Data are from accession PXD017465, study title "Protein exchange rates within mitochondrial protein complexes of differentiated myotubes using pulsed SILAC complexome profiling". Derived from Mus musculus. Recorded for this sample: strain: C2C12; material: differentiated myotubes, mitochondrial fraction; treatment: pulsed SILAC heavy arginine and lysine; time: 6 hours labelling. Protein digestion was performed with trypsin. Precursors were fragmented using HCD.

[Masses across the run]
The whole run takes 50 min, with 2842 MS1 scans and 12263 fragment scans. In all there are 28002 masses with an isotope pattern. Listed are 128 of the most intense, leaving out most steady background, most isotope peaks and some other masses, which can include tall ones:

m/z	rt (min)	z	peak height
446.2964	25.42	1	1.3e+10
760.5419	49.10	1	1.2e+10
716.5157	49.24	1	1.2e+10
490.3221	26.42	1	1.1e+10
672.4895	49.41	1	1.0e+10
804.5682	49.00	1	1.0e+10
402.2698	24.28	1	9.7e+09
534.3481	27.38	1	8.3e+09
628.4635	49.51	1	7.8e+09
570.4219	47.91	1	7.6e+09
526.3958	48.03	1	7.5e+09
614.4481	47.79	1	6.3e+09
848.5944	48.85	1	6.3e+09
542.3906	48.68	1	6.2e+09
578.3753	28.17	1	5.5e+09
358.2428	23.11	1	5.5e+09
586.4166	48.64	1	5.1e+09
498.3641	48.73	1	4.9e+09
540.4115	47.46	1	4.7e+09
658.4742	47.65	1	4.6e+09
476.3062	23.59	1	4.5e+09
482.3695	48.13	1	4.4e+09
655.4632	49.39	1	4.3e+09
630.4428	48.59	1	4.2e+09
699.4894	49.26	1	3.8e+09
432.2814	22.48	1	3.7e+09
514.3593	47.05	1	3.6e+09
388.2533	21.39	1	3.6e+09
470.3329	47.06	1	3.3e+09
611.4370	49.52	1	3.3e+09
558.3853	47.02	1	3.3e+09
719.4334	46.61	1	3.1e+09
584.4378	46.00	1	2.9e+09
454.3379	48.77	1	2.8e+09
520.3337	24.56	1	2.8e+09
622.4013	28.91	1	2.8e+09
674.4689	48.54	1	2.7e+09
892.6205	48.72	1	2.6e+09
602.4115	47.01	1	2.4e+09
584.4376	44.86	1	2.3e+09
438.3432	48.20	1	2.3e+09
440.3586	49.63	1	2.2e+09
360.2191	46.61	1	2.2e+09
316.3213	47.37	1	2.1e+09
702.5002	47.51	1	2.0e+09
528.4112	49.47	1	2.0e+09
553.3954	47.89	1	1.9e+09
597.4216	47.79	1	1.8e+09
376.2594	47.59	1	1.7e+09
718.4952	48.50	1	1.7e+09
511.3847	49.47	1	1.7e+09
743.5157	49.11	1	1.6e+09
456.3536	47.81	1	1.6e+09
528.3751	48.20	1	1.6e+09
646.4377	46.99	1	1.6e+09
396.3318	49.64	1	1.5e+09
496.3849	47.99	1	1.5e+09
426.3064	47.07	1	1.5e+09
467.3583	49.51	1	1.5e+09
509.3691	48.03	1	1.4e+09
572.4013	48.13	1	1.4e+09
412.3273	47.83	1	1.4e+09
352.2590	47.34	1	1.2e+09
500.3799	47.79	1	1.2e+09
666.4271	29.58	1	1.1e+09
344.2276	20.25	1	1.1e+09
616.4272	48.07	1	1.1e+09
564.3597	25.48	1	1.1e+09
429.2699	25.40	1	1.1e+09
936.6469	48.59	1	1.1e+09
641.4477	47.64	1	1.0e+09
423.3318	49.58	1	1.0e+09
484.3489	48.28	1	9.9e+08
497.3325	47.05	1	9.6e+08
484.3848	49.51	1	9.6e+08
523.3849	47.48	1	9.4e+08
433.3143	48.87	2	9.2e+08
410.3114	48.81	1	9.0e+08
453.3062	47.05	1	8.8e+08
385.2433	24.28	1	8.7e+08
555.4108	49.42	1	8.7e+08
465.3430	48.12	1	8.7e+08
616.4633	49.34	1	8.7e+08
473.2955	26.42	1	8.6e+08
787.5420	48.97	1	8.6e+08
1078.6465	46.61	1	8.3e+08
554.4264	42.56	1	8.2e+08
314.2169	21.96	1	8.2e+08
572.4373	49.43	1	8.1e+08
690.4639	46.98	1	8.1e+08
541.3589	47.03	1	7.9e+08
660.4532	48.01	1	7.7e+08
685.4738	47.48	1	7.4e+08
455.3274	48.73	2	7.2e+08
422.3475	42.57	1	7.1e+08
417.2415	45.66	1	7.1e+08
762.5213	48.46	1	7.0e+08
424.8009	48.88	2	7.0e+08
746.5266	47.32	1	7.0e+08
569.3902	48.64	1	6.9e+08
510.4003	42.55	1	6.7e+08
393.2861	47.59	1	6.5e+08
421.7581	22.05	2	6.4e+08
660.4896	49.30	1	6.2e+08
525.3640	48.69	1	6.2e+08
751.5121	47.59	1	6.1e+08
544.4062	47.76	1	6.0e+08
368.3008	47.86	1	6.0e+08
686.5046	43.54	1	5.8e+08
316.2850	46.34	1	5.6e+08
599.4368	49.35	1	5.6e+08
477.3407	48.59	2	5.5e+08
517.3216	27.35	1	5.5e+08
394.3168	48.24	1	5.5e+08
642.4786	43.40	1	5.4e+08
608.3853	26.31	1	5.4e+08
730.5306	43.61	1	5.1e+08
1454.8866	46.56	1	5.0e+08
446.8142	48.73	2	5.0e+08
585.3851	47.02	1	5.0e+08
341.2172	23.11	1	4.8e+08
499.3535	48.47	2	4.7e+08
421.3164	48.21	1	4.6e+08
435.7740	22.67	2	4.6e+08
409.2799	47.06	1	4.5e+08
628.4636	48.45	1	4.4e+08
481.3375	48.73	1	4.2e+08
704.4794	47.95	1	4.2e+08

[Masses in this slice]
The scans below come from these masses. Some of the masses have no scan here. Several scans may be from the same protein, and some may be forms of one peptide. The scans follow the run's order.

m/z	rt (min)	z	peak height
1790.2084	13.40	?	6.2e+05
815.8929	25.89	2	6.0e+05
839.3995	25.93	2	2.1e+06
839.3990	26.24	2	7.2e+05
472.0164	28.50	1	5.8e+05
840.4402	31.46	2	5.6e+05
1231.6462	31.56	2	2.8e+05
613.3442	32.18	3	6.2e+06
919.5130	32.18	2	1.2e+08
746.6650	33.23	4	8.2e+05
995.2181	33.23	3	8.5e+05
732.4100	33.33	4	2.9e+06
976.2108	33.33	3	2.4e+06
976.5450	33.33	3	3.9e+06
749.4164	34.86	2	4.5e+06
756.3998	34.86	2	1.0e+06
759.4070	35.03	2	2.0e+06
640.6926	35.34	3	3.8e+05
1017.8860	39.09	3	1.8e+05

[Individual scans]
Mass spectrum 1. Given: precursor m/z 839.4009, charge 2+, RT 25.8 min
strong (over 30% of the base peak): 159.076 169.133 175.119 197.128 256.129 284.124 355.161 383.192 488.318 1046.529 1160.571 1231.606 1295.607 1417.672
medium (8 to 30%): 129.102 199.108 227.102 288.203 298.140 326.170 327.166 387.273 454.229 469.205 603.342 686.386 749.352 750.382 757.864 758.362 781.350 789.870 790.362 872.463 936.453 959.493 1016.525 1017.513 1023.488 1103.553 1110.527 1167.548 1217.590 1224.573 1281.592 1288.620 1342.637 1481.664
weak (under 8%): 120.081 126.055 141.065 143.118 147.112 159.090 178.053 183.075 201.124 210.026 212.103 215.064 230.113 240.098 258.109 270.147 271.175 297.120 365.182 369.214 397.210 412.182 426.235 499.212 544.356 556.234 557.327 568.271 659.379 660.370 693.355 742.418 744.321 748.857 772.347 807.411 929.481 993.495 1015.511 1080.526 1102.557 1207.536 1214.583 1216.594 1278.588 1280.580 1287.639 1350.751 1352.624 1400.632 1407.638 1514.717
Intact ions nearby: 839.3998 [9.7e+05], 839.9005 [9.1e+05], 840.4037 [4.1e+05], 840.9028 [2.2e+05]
What it could be:
  VPE[+57.0215]ANSSWM[+15.9949]DTVIR: 75%
Protein: Dihydrolipoyllysine-residue acetyltransferase component of pyruvate dehydrogenase complex, mitochondrial (Dlat, Q8BMF4), if the peptide is right
Ion assignments: imm W = 159.090; a2 = 169.133; y1 = 175.119; b2 = 197.128; y2-NH3 = 271.175; y2 = 288.203; int(PE[+57.0215]A) = 355.161; b3-H2O = 365.182; b3 = 383.192; y3 = 387.273; a4 = 426.235; b4 = 454.229; int(PE[+57.0215]AN) = 469.205; y4 = 488.318; int(PE[+57.0215]ANS) = 556.234; b5 = 568.271; y5 = 603.342; y6-CH4SO = 686.386; y6 = 750.382; y13-CH4SO 2+ = 757.864; y13-CH4SO 2+ isotope = 758.362; y13-NH3 2+ = 781.350; y13 2+ = 789.870; y7-CH4SO = 872.463; y7 = 936.453; y8-CH4SO = 959.493; y8 = 1023.488; y9-CH4SO = 1046.529; y9 = 1110.527; y10-CH4SO = 1160.571; y10-NH3 = 1207.536; y10 = 1224.573; y11-CH4SO = 1231.606; y11-NH3 = 1278.588; y11 = 1295.607; y12-CH4SO = 1417.672; y12 = 1481.664; y13-CH4SO = 1514.717

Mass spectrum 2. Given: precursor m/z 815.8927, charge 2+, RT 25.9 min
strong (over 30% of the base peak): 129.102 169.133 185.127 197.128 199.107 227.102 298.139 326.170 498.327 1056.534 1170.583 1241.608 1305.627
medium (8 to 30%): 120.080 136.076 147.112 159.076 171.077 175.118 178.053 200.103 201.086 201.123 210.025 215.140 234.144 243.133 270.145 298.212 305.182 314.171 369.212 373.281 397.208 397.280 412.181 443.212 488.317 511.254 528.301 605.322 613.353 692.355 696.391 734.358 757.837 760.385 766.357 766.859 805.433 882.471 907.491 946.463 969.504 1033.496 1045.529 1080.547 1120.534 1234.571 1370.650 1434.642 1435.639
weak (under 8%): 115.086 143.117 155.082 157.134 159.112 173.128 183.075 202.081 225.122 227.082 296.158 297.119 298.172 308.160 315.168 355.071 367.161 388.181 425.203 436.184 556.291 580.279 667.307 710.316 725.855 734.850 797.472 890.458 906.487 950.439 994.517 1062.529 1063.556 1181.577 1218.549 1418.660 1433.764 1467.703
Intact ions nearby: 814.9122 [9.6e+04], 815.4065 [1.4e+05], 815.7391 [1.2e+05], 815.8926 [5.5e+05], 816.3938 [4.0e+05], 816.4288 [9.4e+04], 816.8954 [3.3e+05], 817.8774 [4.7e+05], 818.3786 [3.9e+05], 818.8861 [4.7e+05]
What it could be:
  VPEANSSWM[+15.9949]DTVIR[+10.0083]: 99%
Protein: Dihydrolipoyllysine-residue acetyltransferase component of pyruvate dehydrogenase complex, mitochondrial (Dlat, Q8BMF4)
Ion assignments: a2 = 169.133; y1 = 185.127; b2 = 197.128; int(PEA) = 298.139; a3 = 298.172; y2 = 298.212; b3-H2O = 308.160; b3 = 326.170; a4 = 369.212; b4 = 397.208; y3 = 397.280; int(PEAN) = 412.181; y4 = 498.327; b5 = 511.254; b6-H2O = 580.279; y5 = 613.353; b7-H2O = 667.307; y6-CH4SO = 696.391; y13-CH4SO 2+ = 734.358; y13-NH3 2+ = 757.837; y6 = 760.385; y13 2+ = 766.357; y13 2+ isotope = 766.859; y7-CH4SO = 882.471; y7 = 946.463; y8-CH4SO = 969.504; y8 = 1033.496; y9-CH4SO = 1056.534; y9 = 1120.534; y10-CH4SO = 1170.583; y10 = 1234.571; y11-CH4SO = 1241.608; y11 = 1305.627; y12-CH4SO = 1370.650; y12 = 1434.642; y12 isotope = 1435.639; y13-CH4SO = 1467.703

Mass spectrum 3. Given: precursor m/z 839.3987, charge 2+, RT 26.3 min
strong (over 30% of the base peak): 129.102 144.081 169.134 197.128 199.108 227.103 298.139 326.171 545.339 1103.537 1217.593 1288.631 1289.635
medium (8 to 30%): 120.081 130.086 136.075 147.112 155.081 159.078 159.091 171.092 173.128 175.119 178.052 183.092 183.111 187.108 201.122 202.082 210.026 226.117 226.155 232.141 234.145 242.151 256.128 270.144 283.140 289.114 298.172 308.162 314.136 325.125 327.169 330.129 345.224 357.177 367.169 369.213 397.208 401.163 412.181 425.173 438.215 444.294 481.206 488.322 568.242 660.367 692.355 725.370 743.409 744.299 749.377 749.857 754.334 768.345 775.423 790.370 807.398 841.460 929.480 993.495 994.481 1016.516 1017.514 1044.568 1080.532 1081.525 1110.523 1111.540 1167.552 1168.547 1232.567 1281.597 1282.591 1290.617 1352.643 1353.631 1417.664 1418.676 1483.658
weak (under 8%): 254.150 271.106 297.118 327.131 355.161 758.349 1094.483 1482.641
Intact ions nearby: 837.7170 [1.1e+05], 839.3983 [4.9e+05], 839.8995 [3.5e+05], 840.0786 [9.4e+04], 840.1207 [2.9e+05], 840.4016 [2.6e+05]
What it could be: unassigned

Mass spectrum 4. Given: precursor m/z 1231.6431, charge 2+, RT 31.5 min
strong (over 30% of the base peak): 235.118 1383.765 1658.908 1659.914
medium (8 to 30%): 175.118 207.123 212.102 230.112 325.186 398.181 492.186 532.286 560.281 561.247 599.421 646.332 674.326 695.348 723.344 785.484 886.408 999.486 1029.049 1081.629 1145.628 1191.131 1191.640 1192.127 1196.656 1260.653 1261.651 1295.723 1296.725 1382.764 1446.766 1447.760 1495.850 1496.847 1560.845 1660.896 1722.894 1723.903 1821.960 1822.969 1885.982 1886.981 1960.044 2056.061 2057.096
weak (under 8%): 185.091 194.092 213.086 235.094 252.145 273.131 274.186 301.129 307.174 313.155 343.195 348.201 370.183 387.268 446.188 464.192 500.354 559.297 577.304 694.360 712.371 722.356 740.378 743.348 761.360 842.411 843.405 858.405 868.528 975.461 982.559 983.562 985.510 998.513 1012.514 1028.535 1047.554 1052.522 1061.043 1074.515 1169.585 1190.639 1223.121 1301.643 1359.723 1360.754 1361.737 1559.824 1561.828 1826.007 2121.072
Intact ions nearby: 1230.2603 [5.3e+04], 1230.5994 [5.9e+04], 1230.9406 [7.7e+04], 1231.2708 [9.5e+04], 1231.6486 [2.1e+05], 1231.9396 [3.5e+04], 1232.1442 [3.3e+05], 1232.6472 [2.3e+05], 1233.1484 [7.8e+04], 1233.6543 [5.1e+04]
What it could be:
  QTIPHYYLSVDVNM[+15.9949]GEVLLVR: 99%
Protein: Dihydrolipoyllysine-residue acetyltransferase component of pyruvate dehydrogenase complex, mitochondrial (Dlat, Q8BMF4)
Ion assignments: y1 = 175.118; b2-H2O = 212.102; b2-NH3 = 213.086; b2 = 230.112; y2 = 274.186; b3-H2O = 325.186; b3 = 343.195; int(IPH) = 348.201; y3 = 387.268; int(PHY) = 398.181; int(HYY) = 464.192; y4 = 500.354; b5-H2O = 559.297; b5-NH3 = 560.281; int(PHYY) = 561.247; b5 = 577.304; y5 = 599.421; int(PHYYL) = 674.326; a6 = 712.371; b6-H2O = 722.356; b6-NH3 = 723.344; b6 = 740.378; int(PHYYLS) = 761.360; y7 = 785.484; b7-NH3 = 886.408; y9-CH4SO = 982.559; y9-CH4SO isotope = 983.562; b8-H2O = 998.513; b8-NH3 = 999.486; y10-CH4SO = 1081.629; y10 = 1145.628; y11-CH4SO = 1196.656; p-NH3 2+ = 1223.121; y11 = 1260.653; y11 isotope = 1261.651; y12-CH4SO = 1295.723; y12-CH4SO isotope = 1296.725; y12 = 1359.723; y13-CH4SO = 1382.764; y13-CH4SO isotope = 1383.765; y13 = 1446.766; y13 isotope = 1447.760; y14 = 1559.824; y15-CH4SO = 1658.908; y15-CH4SO isotope = 1659.914; y15 = 1722.894; y15 isotope = 1723.903; y16-CH4SO = 1821.960; y16-CH4SO isotope = 1822.969; y16 = 1885.982; y16 isotope = 1886.981

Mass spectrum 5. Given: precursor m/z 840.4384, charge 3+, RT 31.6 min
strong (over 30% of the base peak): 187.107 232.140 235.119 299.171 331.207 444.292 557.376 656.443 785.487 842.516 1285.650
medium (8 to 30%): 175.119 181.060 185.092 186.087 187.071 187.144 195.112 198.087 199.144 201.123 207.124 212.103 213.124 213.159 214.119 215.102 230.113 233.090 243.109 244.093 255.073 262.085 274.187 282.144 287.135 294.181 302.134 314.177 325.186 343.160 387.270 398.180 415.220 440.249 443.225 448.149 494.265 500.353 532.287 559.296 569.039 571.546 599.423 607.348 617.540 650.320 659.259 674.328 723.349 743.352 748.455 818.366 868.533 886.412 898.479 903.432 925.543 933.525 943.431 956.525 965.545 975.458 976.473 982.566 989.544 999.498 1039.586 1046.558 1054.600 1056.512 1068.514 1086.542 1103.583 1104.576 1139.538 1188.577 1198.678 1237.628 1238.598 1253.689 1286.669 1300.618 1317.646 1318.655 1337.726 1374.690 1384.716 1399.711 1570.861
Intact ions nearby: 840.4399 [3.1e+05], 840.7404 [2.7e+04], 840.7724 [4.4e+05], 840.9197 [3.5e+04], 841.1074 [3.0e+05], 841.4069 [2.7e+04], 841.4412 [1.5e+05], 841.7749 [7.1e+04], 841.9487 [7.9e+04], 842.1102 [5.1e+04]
What it could be:
  QTIPHYYLSVDVNM[+15.9949]GE[+57.0215]VLLVR: 30%
Protein: Dihydrolipoyllysine-residue acetyltransferase component of pyruvate dehydrogenase complex, mitochondrial (Dlat, Q8BMF4), if the peptide is right
Ion assignments: y1 = 175.119; b2-H2O = 212.103; b2 = 230.113; y2 = 274.187; int(SVD) = 302.134; b3-H2O = 325.186; int(GE[+57.0215]V) = 343.160; y3 = 387.270; int(PHY) = 398.180; int(LSVD) = 415.220; b4 = 440.249; y4 = 500.353; b5-H2O = 559.296; y5 = 599.423; b11-H2O 2+ = 650.320; int(PHYYL) = 674.328; b6-NH3 = 723.349; y6 = 785.487; y7 = 842.516; b7-NH3 = 886.412; b7 = 903.432; y8-CH4SO = 925.543; y8 = 989.544; b8-NH3 = 999.498; y9-CH4SO = 1039.586; y9 = 1103.583; y11-CH4SO = 1253.689; b11-NH3 = 1300.618; b11 = 1317.646; b11 isotope = 1318.655

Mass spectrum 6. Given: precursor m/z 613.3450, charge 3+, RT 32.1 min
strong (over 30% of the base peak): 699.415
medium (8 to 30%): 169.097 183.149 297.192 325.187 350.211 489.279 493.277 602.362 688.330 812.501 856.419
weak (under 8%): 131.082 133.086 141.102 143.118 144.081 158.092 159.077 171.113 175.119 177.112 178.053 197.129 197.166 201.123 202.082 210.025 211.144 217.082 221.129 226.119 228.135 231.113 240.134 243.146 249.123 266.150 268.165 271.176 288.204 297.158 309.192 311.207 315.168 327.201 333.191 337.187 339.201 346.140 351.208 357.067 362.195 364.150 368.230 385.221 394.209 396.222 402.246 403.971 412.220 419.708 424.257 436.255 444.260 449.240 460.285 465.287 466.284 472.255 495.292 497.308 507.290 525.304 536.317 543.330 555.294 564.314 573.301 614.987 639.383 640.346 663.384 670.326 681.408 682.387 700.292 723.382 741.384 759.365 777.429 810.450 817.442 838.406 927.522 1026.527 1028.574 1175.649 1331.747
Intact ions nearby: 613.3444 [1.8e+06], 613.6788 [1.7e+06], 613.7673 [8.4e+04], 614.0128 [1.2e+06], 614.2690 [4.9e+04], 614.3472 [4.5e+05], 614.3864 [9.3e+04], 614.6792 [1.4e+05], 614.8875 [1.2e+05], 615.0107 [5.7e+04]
What it could be:
  VAPAPAGVFTDIPISNIR: 99%
Protein: Dihydrolipoyllysine-residue acetyltransferase component of pyruvate dehydrogenase complex, mitochondrial (Dlat, Q8BMF4)
Ion assignments: int(AP-CO) = 141.102; a2 = 143.118; y1-NH3 = 158.092; int(AP) = 169.097; b2 = 171.113; y1 = 175.119; int(IP-CO) = 183.149; int(IS) = 201.123; int(SN) = 202.082; int(IP) = 211.144; int(TD) = 217.082; int(FT-CO) = 221.129; int(PAG) = 226.119; int(NI) = 228.135; int(FT-H2O) = 231.113; int(APA) = 240.134; int(FT) = 249.123; int(PAP) = 266.150; b3 = 268.165; y2-NH3 = 271.176; y2 = 288.204; int(APAG) = 297.158; a4 = 311.207; int(ISN) = 315.168; int(PAGV) = 325.187; int(APAP) = 337.187; b4 = 339.201; int(FTD-H2O) = 346.140; y6 2+ = 350.211; int(FTD) = 364.150; y3-NH3 = 385.221; int(PAPAG) = 394.209; y3 = 402.246; int(PISN) = 412.220; b5 = 436.255; y4-NH3 = 472.255; y4 = 489.279; int(PAPAGV) = 493.277; b6 = 507.290; int(PISNI) = 525.304; a7 = 536.317; b7 = 564.314; int(PAGVFT) = 573.301; y5 = 602.362; b8 = 663.384; y6-H2O = 681.408; y6-NH3 = 682.387; y6 = 699.415; y15-NH3 2+ = 777.429; b9 = 810.450; y7 = 812.501; y8 = 927.522; b11 = 1026.527; y9 = 1028.574; y10 = 1175.649

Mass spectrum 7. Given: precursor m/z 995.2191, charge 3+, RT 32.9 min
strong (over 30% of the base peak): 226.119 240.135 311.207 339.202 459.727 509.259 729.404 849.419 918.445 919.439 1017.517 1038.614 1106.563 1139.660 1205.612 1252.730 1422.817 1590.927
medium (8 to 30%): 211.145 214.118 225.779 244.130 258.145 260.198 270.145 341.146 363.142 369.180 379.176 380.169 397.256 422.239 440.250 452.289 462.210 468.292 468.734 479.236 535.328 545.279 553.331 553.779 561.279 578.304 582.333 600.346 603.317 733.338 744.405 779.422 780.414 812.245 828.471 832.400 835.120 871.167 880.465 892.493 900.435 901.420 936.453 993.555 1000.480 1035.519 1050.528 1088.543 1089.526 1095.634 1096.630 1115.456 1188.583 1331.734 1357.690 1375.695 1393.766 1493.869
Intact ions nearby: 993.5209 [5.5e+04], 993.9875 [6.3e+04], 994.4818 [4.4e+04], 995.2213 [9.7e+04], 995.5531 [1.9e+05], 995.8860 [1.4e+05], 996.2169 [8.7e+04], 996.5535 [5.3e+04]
What it could be:
  QNHVVD[+57.0215]VSVAVSTPAGLITPIVFNAHIK: 75%
Protein: Dihydrolipoyllysine-residue acetyltransferase component of pyruvate dehydrogenase complex, mitochondrial (Dlat, Q8BMF4), if the peptide is right
Ion assignments: int(PI) = 211.145; int(PAG) = 226.119; int(SVA-H2O) = 240.135; int(SVA) = 258.145; y2 = 260.198; int(TPA) = 270.145; int(PAGL) = 339.202; b3-NH3 = 363.142; b3 = 380.169; y3 = 397.256; int(PAGLI) = 452.289; b8-H2O 2+ = 459.727; b4-NH3 = 462.210; y4 = 468.292; b8 2+ = 468.734; b4 = 479.236; b9-H2O 2+ = 509.259; b10-NH3 2+ = 545.279; int(PAGLIT) = 553.331; b10 2+ = 553.779; b5-NH3 = 561.279; b5 = 578.304; y5 = 582.333; b11 2+ = 603.317; y6 = 729.404; b6-NH3 = 733.338; y7 = 828.471; b7-NH3 = 832.400; b7 = 849.419; b8-H2O = 918.445; b8-NH3 = 919.439; b8 = 936.453; b9-H2O = 1017.517; b9 = 1035.519; y9 = 1038.614; b10-H2O = 1088.543; b10-NH3 = 1089.526; b10 = 1106.563; y10 = 1139.660; b11-NH3 = 1188.583; b11 = 1205.612; y11 = 1252.730; b13-H2O = 1375.695; y14 = 1493.869; y15 = 1590.927

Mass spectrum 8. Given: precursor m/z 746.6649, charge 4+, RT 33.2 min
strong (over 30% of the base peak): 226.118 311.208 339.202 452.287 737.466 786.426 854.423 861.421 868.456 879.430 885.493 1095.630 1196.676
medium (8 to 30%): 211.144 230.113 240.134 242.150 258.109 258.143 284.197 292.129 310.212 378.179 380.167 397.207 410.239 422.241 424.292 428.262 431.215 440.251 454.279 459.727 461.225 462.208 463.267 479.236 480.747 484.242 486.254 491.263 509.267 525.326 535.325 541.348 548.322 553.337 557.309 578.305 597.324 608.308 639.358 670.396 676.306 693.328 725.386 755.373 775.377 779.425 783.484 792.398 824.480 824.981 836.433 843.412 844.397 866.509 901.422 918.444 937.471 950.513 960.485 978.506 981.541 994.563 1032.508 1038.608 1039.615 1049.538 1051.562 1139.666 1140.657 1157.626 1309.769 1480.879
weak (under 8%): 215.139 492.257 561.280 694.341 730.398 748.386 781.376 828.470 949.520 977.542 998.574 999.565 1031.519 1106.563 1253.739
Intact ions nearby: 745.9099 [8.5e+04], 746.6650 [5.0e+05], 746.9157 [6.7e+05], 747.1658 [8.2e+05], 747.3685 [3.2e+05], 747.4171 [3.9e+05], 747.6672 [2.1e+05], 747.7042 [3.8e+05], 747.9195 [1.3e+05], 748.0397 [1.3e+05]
What it could be:
  QNHVVDVSVAVSTPAGLITPIVFNAH[+57.0215]IK: 70%
Protein: Dihydrolipoyllysine-residue acetyltransferase component of pyruvate dehydrogenase complex, mitochondrial (Dlat, Q8BMF4), if the peptide is right
Ion assignments: int(PI) = 211.144; int(IT) = 215.139; int(PAG) = 226.118; int(SVA-H2O) = 240.134; int(AGL) = 242.150; int(SVA) = 258.143; int(GLI) = 284.197; int(PIV) = 310.212; int(PAGL) = 339.202; b3 = 380.167; b8-H2O 2+ = 431.215; int(PAGLI) = 452.287; y3 = 454.279; b4-H2O = 461.225; b4-NH3 = 462.208; b4 = 479.236; b9-H2O 2+ = 480.747; y9 2+ = 548.322; int(PAGLIT) = 553.337; b5-NH3 = 561.280; b5 = 578.305; y5 = 639.358; b6-NH3 = 676.306; b6 = 693.328; b7-NH3 = 775.377; y6 = 786.426; b7 = 792.398; y15 2+ = 824.480; y15 2+ isotope = 824.981; b8-H2O = 861.421; y7-NH3 = 868.456; b8 = 879.430; y7 = 885.493; b9-H2O = 960.485; b9 = 978.506; y8-NH3 = 981.541; y19-H2O 2+ = 994.563; y8 = 998.574; b10-H2O = 1031.519; b10-NH3 = 1032.508; b10 = 1049.538; y9 = 1095.630; y10 = 1196.676; y11 = 1309.769

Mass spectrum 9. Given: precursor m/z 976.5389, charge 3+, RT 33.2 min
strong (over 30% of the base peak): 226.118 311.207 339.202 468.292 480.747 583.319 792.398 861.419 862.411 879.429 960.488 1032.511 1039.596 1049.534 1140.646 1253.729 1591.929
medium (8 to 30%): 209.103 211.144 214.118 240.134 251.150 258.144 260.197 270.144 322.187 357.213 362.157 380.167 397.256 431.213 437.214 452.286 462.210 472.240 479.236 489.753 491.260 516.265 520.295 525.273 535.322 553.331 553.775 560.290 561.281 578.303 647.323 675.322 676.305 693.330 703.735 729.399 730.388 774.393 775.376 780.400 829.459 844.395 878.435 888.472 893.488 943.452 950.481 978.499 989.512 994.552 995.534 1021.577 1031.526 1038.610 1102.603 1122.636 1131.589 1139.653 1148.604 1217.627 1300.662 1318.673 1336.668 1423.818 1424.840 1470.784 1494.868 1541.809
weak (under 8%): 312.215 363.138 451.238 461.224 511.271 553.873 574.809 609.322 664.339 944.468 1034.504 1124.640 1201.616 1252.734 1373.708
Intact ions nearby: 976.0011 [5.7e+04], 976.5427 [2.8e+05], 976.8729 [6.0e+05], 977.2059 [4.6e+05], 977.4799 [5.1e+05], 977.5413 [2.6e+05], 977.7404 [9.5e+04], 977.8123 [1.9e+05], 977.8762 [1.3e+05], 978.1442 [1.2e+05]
What it could be:
  QNHVVDVSVAVSTPAGLITPIVFN[+0.9840]AHIK: 99%
Protein: Dihydrolipoyllysine-residue acetyltransferase component of pyruvate dehydrogenase complex, mitochondrial (Dlat, Q8BMF4)
Ion assignments: int(AH) = 209.103; int(PI) = 211.144; int(PAG) = 226.118; int(SVA-H2O) = 240.134; int(HI) = 251.150; int(SVA) = 258.144; y2 = 260.197; int(TPA) = 270.144; int(AHI) = 322.187; int(PAGL) = 339.202; int(VSVA) = 357.213; b3-H2O = 362.157; b3-NH3 = 363.138; b3 = 380.167; y3 = 397.256; b8-H2O 2+ = 431.213; int(N[+0.9840]AHI) = 437.214; a4 = 451.238; int(PAGLI) = 452.286; b4-H2O = 461.224; b4-NH3 = 462.210; y4 = 468.292; b4 = 479.236; b9-H2O 2+ = 480.747; b9 2+ = 489.753; b10-H2O 2+ = 516.265; y9 2+ = 520.295; b10 2+ = 525.273; int(PAGLIT) = 553.331; b5-H2O = 560.290; b5-NH3 = 561.281; b11 2+ = 574.809; b5 = 578.303; y5 = 583.319; b12-H2O 2+ = 609.322; b6-H2O = 675.322; b6-NH3 = 676.305; b6 = 693.330; y6 = 730.388; b7-H2O = 774.393; b7-NH3 = 775.376; b7 = 792.398; y7 = 829.459; b8-H2O = 861.419; b8-NH3 = 862.411; b8 = 879.429; b9-H2O = 960.488; b9 = 978.499; b10-H2O = 1031.526; b10-NH3 = 1032.511; y9 = 1039.596; b10 = 1049.534; y10-H2O = 1122.636; b11-NH3 = 1131.589; y10 = 1140.646; b11 = 1148.604; b12-H2O = 1217.627; y11 = 1253.729; b13-H2O = 1318.673; b13 = 1336.668; y13 = 1423.818; y14 = 1494.868; y15 = 1591.929

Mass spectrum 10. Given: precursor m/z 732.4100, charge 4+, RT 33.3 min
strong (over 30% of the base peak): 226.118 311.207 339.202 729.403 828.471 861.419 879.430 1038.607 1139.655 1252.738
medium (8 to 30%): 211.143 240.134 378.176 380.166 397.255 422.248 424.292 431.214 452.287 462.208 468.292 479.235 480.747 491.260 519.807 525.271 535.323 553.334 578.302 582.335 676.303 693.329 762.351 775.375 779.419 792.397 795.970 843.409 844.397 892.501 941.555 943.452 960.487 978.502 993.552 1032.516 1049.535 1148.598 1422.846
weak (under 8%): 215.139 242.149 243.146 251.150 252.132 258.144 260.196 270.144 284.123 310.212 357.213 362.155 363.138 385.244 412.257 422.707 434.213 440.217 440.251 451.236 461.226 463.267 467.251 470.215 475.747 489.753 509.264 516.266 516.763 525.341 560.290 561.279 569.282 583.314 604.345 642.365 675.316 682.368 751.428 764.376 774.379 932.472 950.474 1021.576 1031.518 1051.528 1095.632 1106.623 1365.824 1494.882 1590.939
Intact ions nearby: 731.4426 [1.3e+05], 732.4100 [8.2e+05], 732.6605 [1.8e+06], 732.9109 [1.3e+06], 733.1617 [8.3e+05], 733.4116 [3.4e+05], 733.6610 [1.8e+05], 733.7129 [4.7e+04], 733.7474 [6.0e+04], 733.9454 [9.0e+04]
Relative to scan 9, this peptide measures about 0.98 Da lighter. Shared peaks include that scan's b9, b9 2+, b10, b10 2+, b11, y2, y3 and y4. Shifted by that mass, divided by the ion's charge: scan 9's y5 to 582.335, y6 to 729.403, y7 to 828.471, y9 to 1038.607, y9 2+ to 519.807.
What it could be:
  QNHVVDVSVAVSTPAGLITPIVFNAHIK: 99%
Protein: Dihydrolipoyllysine-residue acetyltransferase component of pyruvate dehydrogenase complex, mitochondrial (Dlat, Q8BMF4)
Ion assignments: int(PI) = 211.143; int(IT) = 215.139; int(PAG) = 226.118; int(SVA-H2O) = 240.134; int(AGL) = 242.149; int(HI) = 251.150; int(TPA-H2O) = 252.132; int(SVA) = 258.144; y2 = 260.196; int(TPA) = 270.144; int(PIV) = 310.212; int(PAGL) = 339.202; int(VSVA) = 357.213; b3-H2O = 362.155; b3-NH3 = 363.138; b3 = 380.166; int(GLIT) = 385.244; y3 = 397.255; b8-H2O 2+ = 431.214; b8 2+ = 440.217; int(PAGLI) = 452.287; b4-H2O = 461.226; b4-NH3 = 462.208; y4 = 468.292; int(FNAH) = 470.215; b4 = 479.235; b9-H2O 2+ = 480.747; b9 2+ = 489.753; b10-H2O 2+ = 516.266; b10-NH3 2+ = 516.763; y9 2+ = 519.807; b10 2+ = 525.271; int(PAGLIT) = 553.334; b5-H2O = 560.290; b5-NH3 = 561.279; b5 = 578.302; y5 = 582.335; b6-H2O = 675.316; b6-NH3 = 676.303; b6 = 693.329; y6 = 729.403; b7-NH3 = 775.375; b7 = 792.397; y15 2+ = 795.970; y7 = 828.471; b8-H2O = 861.419; b8 = 879.430; y8 = 941.555; b9-H2O = 960.487; b9 = 978.502; y9-NH3 = 1021.576; b10-H2O = 1031.518; b10-NH3 = 1032.516; y9 = 1038.607; b10 = 1049.535; y10 = 1139.655; b11 = 1148.598; y11 = 1252.738; y12 = 1365.824; y13 = 1422.846; y15 = 1590.939

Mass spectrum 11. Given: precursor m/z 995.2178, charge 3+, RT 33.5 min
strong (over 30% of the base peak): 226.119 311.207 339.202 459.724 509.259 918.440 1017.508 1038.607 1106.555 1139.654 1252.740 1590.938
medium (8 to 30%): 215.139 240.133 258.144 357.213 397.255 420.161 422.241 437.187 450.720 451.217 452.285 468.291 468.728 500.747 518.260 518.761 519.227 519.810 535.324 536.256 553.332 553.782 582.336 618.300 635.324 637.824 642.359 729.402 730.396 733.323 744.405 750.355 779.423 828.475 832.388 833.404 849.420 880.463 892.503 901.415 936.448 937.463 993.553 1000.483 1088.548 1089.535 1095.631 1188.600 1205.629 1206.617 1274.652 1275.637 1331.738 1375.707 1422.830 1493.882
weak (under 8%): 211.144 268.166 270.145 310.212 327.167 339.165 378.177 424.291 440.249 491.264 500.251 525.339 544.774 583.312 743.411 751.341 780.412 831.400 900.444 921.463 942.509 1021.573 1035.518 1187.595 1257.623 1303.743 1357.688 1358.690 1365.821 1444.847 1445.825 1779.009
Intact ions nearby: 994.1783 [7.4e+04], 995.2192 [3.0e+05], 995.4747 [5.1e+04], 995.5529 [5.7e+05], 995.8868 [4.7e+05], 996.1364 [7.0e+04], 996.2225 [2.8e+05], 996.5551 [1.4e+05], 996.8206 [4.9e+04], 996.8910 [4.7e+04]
Compared with scan 10, this peptide measures about 57.02 Da heavier. Recurring here: scan 10's y7, y9, y9 2+, y10, y11, y12, y13 and y15. Shifted by that mass: that scan's b3 to 437.187, b4 to 536.256, b5 to 635.324, b6 to 750.355, b7 to 849.420.
What it could be:
  QNH[+57.0215]VVDVSVAVSTPAGLITPIVFNAHIK: 60%
  [+57.0215]-QNHVVDVSVAVSTPAGLITPIVFNAHIK: 15%
Protein: Dihydrolipoyllysine-residue acetyltransferase component of pyruvate dehydrogenase complex, mitochondrial (Dlat, Q8BMF4), if the peptide is right
Ion assignments, taking the likeliest candidate: int(PI) = 211.144; int(IT) = 215.139; int(PAG) = 226.119; int(SVA-H2O) = 240.133; int(SVA) = 258.144; int(TPA) = 270.145; int(PIV) = 310.212; int(TPAG) = 327.167; int(PAGL) = 339.202; int(VSVA) = 357.213; y3 = 397.255; b3-NH3 = 420.161; b3 = 437.187; int(PAGLI) = 452.285; b8-H2O 2+ = 459.724; y4 = 468.291; b8 2+ = 468.728; b9-H2O 2+ = 509.259; b9 2+ = 518.260; b9 2+ isotope = 518.761; b4-NH3 = 519.227; y9 2+ = 519.810; b4 = 536.256; b10-H2O 2+ = 544.774; int(PAGLIT) = 553.332; b10 2+ = 553.782; y5 = 582.336; b5-NH3 = 618.300; b5 = 635.324; b12-H2O 2+ = 637.824; int(PIVFNA) = 642.359; y6 = 729.402; b6-NH3 = 733.323; b6 = 750.355; y7 = 828.475; b7-NH3 = 832.388; b7 = 849.420; b8-H2O = 918.440; b8 = 936.448; b9-H2O = 1017.508; y9-NH3 = 1021.573; b9 = 1035.518; y9 = 1038.607; b10-H2O = 1088.548; b10-NH3 = 1089.535; b10 = 1106.555; y10 = 1139.654; b11-NH3 = 1188.600; b11 = 1205.629; y11 = 1252.740; b12-H2O = 1274.652; b12-NH3 = 1275.637; y12 = 1365.821; y13 = 1422.830; y14 = 1493.882; y15 = 1590.938; y17 = 1779.009

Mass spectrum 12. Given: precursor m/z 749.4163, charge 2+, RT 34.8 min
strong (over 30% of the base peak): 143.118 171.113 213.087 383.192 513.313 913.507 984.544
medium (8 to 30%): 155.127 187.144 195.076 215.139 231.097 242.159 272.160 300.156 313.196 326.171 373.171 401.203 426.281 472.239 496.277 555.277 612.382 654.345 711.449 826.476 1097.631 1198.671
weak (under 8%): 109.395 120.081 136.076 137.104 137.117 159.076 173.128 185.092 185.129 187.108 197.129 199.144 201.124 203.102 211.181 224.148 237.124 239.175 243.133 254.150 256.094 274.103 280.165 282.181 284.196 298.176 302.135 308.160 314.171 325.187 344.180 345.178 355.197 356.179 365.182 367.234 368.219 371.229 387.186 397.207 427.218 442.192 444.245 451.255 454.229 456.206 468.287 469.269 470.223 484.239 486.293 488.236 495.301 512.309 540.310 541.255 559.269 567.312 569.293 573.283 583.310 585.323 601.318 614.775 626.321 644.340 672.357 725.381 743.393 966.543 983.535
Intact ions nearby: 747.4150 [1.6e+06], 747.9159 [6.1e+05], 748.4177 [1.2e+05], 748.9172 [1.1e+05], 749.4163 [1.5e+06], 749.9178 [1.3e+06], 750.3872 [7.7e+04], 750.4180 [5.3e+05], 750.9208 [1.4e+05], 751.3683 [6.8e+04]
What it could be:
  GLETIASDVVSLASK[+8.0142]: 99%
Protein: Dihydrolipoyllysine-residue acetyltransferase component of pyruvate dehydrogenase complex, mitochondrial (Dlat, Q8BMF4)
Ion assignments: y1-H2O = 137.117; a2 = 143.118; y1 = 155.127; int(AS) = 159.076; b2 = 171.113; int(SL-CO) = 173.128; int(IA) = 185.129; int(VS) = 187.108; int(TI-CO) = 187.144; int(TI-H2O) = 197.129; int(VV) = 199.144; int(SL) = 201.124; int(ET-CO) = 203.102; int(ET-H2O) = 213.087; int(TI) = 215.139; y2-H2O = 224.148; int(ET) = 231.097; y2 = 242.159; int(LE) = 243.133; int(ASD-H2O) = 256.094; a3 = 272.160; int(ASD) = 274.103; b3 = 300.156; int(SDV) = 302.135; y3 = 313.196; int(DVV) = 314.171; int(LET-H2O) = 326.171; int(LET) = 344.180; int(VSLA) = 371.229; int(ASDV) = 373.171; b4-H2O = 383.192; int(IASD) = 387.186; b4 = 401.203; y4 = 426.281; y5-H2O = 495.301; b5-H2O = 496.277; y5 = 513.313; y11-H2O 2+ = 540.310; b6-H2O = 567.312; b6 = 585.323; y6 = 612.382; b7-H2O = 654.345; b7 = 672.357; y7 = 711.449; y8 = 826.476; y9 = 913.507; y10-H2O = 966.543; y10 = 984.544; y11 = 1097.631; y12 = 1198.671

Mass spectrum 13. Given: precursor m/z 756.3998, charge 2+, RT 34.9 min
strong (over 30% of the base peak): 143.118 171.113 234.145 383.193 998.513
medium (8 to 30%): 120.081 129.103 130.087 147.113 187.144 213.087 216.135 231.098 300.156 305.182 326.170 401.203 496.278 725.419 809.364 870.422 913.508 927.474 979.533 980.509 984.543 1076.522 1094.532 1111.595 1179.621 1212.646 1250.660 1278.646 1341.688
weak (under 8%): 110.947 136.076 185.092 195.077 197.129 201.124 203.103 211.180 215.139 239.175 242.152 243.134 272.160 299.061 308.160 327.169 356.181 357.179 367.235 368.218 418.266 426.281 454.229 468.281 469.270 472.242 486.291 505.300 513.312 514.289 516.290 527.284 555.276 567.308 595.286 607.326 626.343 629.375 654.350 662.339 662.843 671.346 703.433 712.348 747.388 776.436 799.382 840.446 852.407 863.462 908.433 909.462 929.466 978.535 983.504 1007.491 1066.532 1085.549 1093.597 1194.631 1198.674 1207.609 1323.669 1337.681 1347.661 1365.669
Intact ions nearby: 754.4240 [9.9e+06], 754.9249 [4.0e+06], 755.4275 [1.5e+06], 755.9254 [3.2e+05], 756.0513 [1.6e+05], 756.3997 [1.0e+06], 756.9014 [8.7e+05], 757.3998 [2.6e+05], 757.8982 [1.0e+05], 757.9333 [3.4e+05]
Relative to scan 12, the neutral mass is about 13.97 Da heavier. Recurring here: scan 12's b2, b3 and b4. Moved by the same mass: that scan's y8 to 840.446, y9 to 927.474, y10 to 998.513, y11 to 1111.595, y12 to 1212.646.
What it could be:
  GLETIASDVVSLASK plus a sodium ion in place of a proton (+21.982 Da), site not determined: 90%
Protein: Dihydrolipoyllysine-residue acetyltransferase component of pyruvate dehydrogenase complex, mitochondrial (Dlat, Q8BMF4)
Ion assignments: y1-H2O = 129.103; y1-NH3 = 130.087; a2 = 143.118; y1 = 147.113; b2 = 171.113; int(TI-CO) = 187.144; int(TI-H2O) = 197.129; int(SL) = 201.124; int(ET-CO) = 203.103; int(ET-H2O) = 213.087; int(TI) = 215.139; y2-H2O = 216.135; int(ET) = 231.098; y2 = 234.145; int(LE) = 243.134; a3 = 272.160; b3 = 300.156; y3 = 305.182; b4-H2O = 383.193; b4 = 401.203; y4 = 418.266; a5 = 486.291; b5-H2O = 496.278; y5 = 505.300; b5 = 514.289; b6-H2O = 567.308; b7-H2O = 654.350; y13-H2O 2+ = 662.339; y13-H2O 2+ isotope = 662.843; y13 2+ = 671.346; y7 = 703.433; p-H2O 2+ = 747.388; b8 = 809.364; y8 = 840.446; b9 = 908.433; y9-H2O = 909.462; y9 = 927.474; y10-H2O = 980.509; y10 = 998.513; b10 = 1007.491; b11-H2O = 1076.522; y11-H2O = 1093.597; b11 = 1094.532; y11 = 1111.595; a12 = 1179.621; y12-H2O = 1194.631; b12 = 1207.609; y12 = 1212.646; a13 = 1250.660; b13 = 1278.646; y13-H2O = 1323.669; y13 = 1341.688

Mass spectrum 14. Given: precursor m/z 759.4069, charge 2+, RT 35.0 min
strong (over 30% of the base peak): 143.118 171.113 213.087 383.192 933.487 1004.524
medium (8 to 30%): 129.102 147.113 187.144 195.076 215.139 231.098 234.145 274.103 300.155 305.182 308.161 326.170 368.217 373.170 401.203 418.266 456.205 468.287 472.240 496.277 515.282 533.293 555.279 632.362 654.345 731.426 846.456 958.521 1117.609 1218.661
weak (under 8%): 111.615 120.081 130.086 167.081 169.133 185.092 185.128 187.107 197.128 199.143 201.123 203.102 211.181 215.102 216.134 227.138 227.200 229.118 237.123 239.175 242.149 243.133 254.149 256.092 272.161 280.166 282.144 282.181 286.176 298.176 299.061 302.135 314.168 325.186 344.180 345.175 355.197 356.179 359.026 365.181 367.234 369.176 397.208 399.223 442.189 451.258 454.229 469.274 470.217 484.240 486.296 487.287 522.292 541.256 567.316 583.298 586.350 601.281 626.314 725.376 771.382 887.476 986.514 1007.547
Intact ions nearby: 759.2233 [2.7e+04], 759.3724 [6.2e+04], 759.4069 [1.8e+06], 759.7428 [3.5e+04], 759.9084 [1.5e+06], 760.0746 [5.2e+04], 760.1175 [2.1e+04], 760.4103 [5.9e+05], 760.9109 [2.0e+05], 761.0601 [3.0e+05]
Compared with scan 13, the neutral mass is about 6.01 Da heavier. The peaks in common include that scan's b2, b3, b4, y1, y2, y3 and y4. Shifted by that mass: that scan's y8 to 846.456, y9 to 933.487, y10 to 1004.524, y11 to 1117.609, y12 to 1218.661.
What it could be:
  GLETIASDVVS[+27.9949]LASK: 90%
Protein: Dihydrolipoyllysine-residue acetyltransferase component of pyruvate dehydrogenase complex, mitochondrial (Dlat, Q8BMF4)
Ion assignments: y1-H2O = 129.102; y1-NH3 = 130.086; a2 = 143.118; y1 = 147.113; b2 = 171.113; int(IA) = 185.128; int(DV-CO) = 187.107; int(TI-CO) = 187.144; int(TI-H2O) = 197.128; int(VV) = 199.143; int(S[+27.9949]L-CO) = 201.123; int(ET-CO) = 203.102; int(ET-H2O) = 213.087; int(DV) = 215.102; int(TI) = 215.139; y2-H2O = 216.134; int(S[+27.9949]L) = 229.118; int(ET) = 231.098; y2 = 234.145; int(LE) = 243.133; int(ASD-H2O) = 256.092; a3 = 272.161; int(ASD) = 274.103; b3-H2O = 282.144; int(TIA) = 286.176; b3 = 300.155; int(SDV) = 302.135; y3 = 305.182; int(DVV) = 314.168; int(LET-H2O) = 326.170; int(LET) = 344.180; int(ASDV) = 373.170; b4-H2O = 383.192; int(VS[+27.9949]LA) = 399.223; b4 = 401.203; y4 = 418.266; b5-H2O = 496.277; y5-H2O = 515.282; y5 = 533.293; b6-H2O = 567.316; y6 = 632.362; b7-H2O = 654.345; y7 = 731.426; y8 = 846.456; y9 = 933.487; y10-H2O = 986.514; y10 = 1004.524; y11 = 1117.609; y12 = 1218.661

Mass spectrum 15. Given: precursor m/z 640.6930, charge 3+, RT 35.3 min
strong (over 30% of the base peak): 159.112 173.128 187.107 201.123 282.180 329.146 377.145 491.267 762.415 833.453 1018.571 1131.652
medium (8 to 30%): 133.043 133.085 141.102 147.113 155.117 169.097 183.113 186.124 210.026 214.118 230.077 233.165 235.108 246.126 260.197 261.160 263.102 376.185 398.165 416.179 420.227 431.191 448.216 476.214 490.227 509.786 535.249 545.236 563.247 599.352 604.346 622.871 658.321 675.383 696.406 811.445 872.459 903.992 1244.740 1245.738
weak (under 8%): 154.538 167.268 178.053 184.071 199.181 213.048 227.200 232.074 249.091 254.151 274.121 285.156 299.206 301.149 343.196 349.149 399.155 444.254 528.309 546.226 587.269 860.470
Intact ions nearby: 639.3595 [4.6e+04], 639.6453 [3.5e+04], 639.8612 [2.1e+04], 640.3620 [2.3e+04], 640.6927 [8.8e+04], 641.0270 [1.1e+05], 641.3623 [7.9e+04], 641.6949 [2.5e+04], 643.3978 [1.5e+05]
What it could be:
  ISVNDFIIK[+57.0215]ASALAC[+57.0215]LK: 90%
Protein: Dihydrolipoyllysine-residue acetyltransferase component of pyruvate dehydrogenase complex, mitochondrial (Dlat, Q8BMF4)
Ion assignments: imm C(cam) = 133.043; y1 = 147.113; int(SV-CO) = 159.112; int(SV-H2O) = 169.097; a2 = 173.128; b2-H2O = 183.113; int(VN-CO) = 186.124; int(SV) = 187.107; b2 = 201.123; int(VN) = 214.118; int(ND) = 230.077; int(AC[+57.0215]) = 232.074; int(FI-CO) = 233.165; int(DF-CO) = 235.108; int(C[+57.0215]L-CO) = 246.126; y2 = 260.197; int(FI) = 261.160; int(DF) = 263.102; int(C[+57.0215]L) = 274.121; b3-H2O = 282.180; int(IK[+57.0215]) = 299.206; int(SVN) = 301.149; int(VND) = 329.146; int(ASAL) = 343.196; int(DFI) = 376.185; int(NDF) = 377.145; int(SVND) = 416.179; y3 = 420.227; int(VNDF) = 476.214; int(NDFI) = 490.227; y4 = 491.267; y9 2+ = 509.786; y5 = 604.346; y11 2+ = 622.871; b6-H2O = 658.321; y6 = 675.383; y12 2+ = 696.406; y7 = 762.415; y8 = 833.453; y15 2+ = 860.470; y16 2+ = 903.992; y9 = 1018.571; y10 = 1131.652; y11 = 1244.740; y11 isotope = 1245.738

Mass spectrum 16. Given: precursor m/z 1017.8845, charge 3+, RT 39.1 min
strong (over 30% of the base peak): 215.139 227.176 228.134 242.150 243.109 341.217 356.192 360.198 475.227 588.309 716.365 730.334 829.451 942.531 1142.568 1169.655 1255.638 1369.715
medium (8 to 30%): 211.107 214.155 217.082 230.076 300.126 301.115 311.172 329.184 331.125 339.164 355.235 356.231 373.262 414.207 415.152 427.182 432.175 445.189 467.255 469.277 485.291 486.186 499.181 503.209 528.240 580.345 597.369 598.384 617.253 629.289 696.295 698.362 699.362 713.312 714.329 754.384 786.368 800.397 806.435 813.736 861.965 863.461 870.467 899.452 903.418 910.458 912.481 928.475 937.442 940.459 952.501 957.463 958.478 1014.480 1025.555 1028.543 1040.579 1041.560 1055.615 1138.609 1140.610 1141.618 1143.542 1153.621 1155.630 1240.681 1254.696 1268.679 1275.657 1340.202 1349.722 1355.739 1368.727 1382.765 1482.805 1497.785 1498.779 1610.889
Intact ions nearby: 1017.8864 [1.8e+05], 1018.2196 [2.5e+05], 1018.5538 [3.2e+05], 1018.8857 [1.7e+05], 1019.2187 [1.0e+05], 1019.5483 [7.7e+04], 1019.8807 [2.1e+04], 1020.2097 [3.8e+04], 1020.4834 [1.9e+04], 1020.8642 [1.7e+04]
What it could be: none found

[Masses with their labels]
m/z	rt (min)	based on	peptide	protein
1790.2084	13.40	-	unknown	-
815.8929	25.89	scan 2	VPEANSSWM[+15.9949]DTVIR[+10.0083]	Dlat
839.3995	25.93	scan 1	VPE[+57.0215]ANSSWM[+15.9949]DTVIR (uncertain)	Dlat, if the peptide is right
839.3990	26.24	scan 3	unknown	-
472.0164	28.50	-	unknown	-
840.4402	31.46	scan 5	QTIPHYYLSVDVNM[+15.9949]GE[+57.0215]VLLVR (only a guess)	Dlat, if the peptide is right
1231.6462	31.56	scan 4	QTIPHYYLSVDVNM[+15.9949]GEVLLVR	Dlat
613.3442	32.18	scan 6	VAPAPAGVFTDIPISNIR	Dlat
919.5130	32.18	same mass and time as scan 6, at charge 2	VAPAPAGVFTDIPISNIR	Dlat
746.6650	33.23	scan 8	QNHVVDVSVAVSTPAGLITPIVFNAH[+57.0215]IK (uncertain)	Dlat, if the peptide is right
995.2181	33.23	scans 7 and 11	QNHVVD[+57.0215]VSVAVSTPAGLITPIVFNAHIK (uncertain)	Dlat, if the peptide is right
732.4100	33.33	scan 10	QNHVVDVSVAVSTPAGLITPIVFNAHIK	Dlat
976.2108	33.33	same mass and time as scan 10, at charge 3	QNHVVDVSVAVSTPAGLITPIVFNAHIK	Dlat
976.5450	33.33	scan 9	QNHVVDVSVAVSTPAGLITPIVFN[+0.9840]AHIK	Dlat
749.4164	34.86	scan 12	GLETIASDVVSLASK[+8.0142]	Dlat
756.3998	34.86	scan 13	GLETIASDVVSLASK and a sodium ion in place of a proton (+21.982 Da), position not fixed by the fragments	Dlat
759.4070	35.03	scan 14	GLETIASDVVS[+27.9949]LASK	Dlat
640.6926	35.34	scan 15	ISVNDFIIK[+57.0215]ASALAC[+57.0215]LK	Dlat
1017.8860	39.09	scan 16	unknown	-

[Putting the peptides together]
- Scans 2, 4, 6, 9, 10, 12, 13, 14 and 15: 6 peptides of Dihydrolipoyllysine-residue acetyltransferase component of pyruvate dehydrogenase complex, mitochondrial (Dlat, Q8BMF4). These scans cover residues 407-424, 436-456 and 469-542 of its 642 residues. Scans 1, 5, 7, 8 and 11 may belong here too.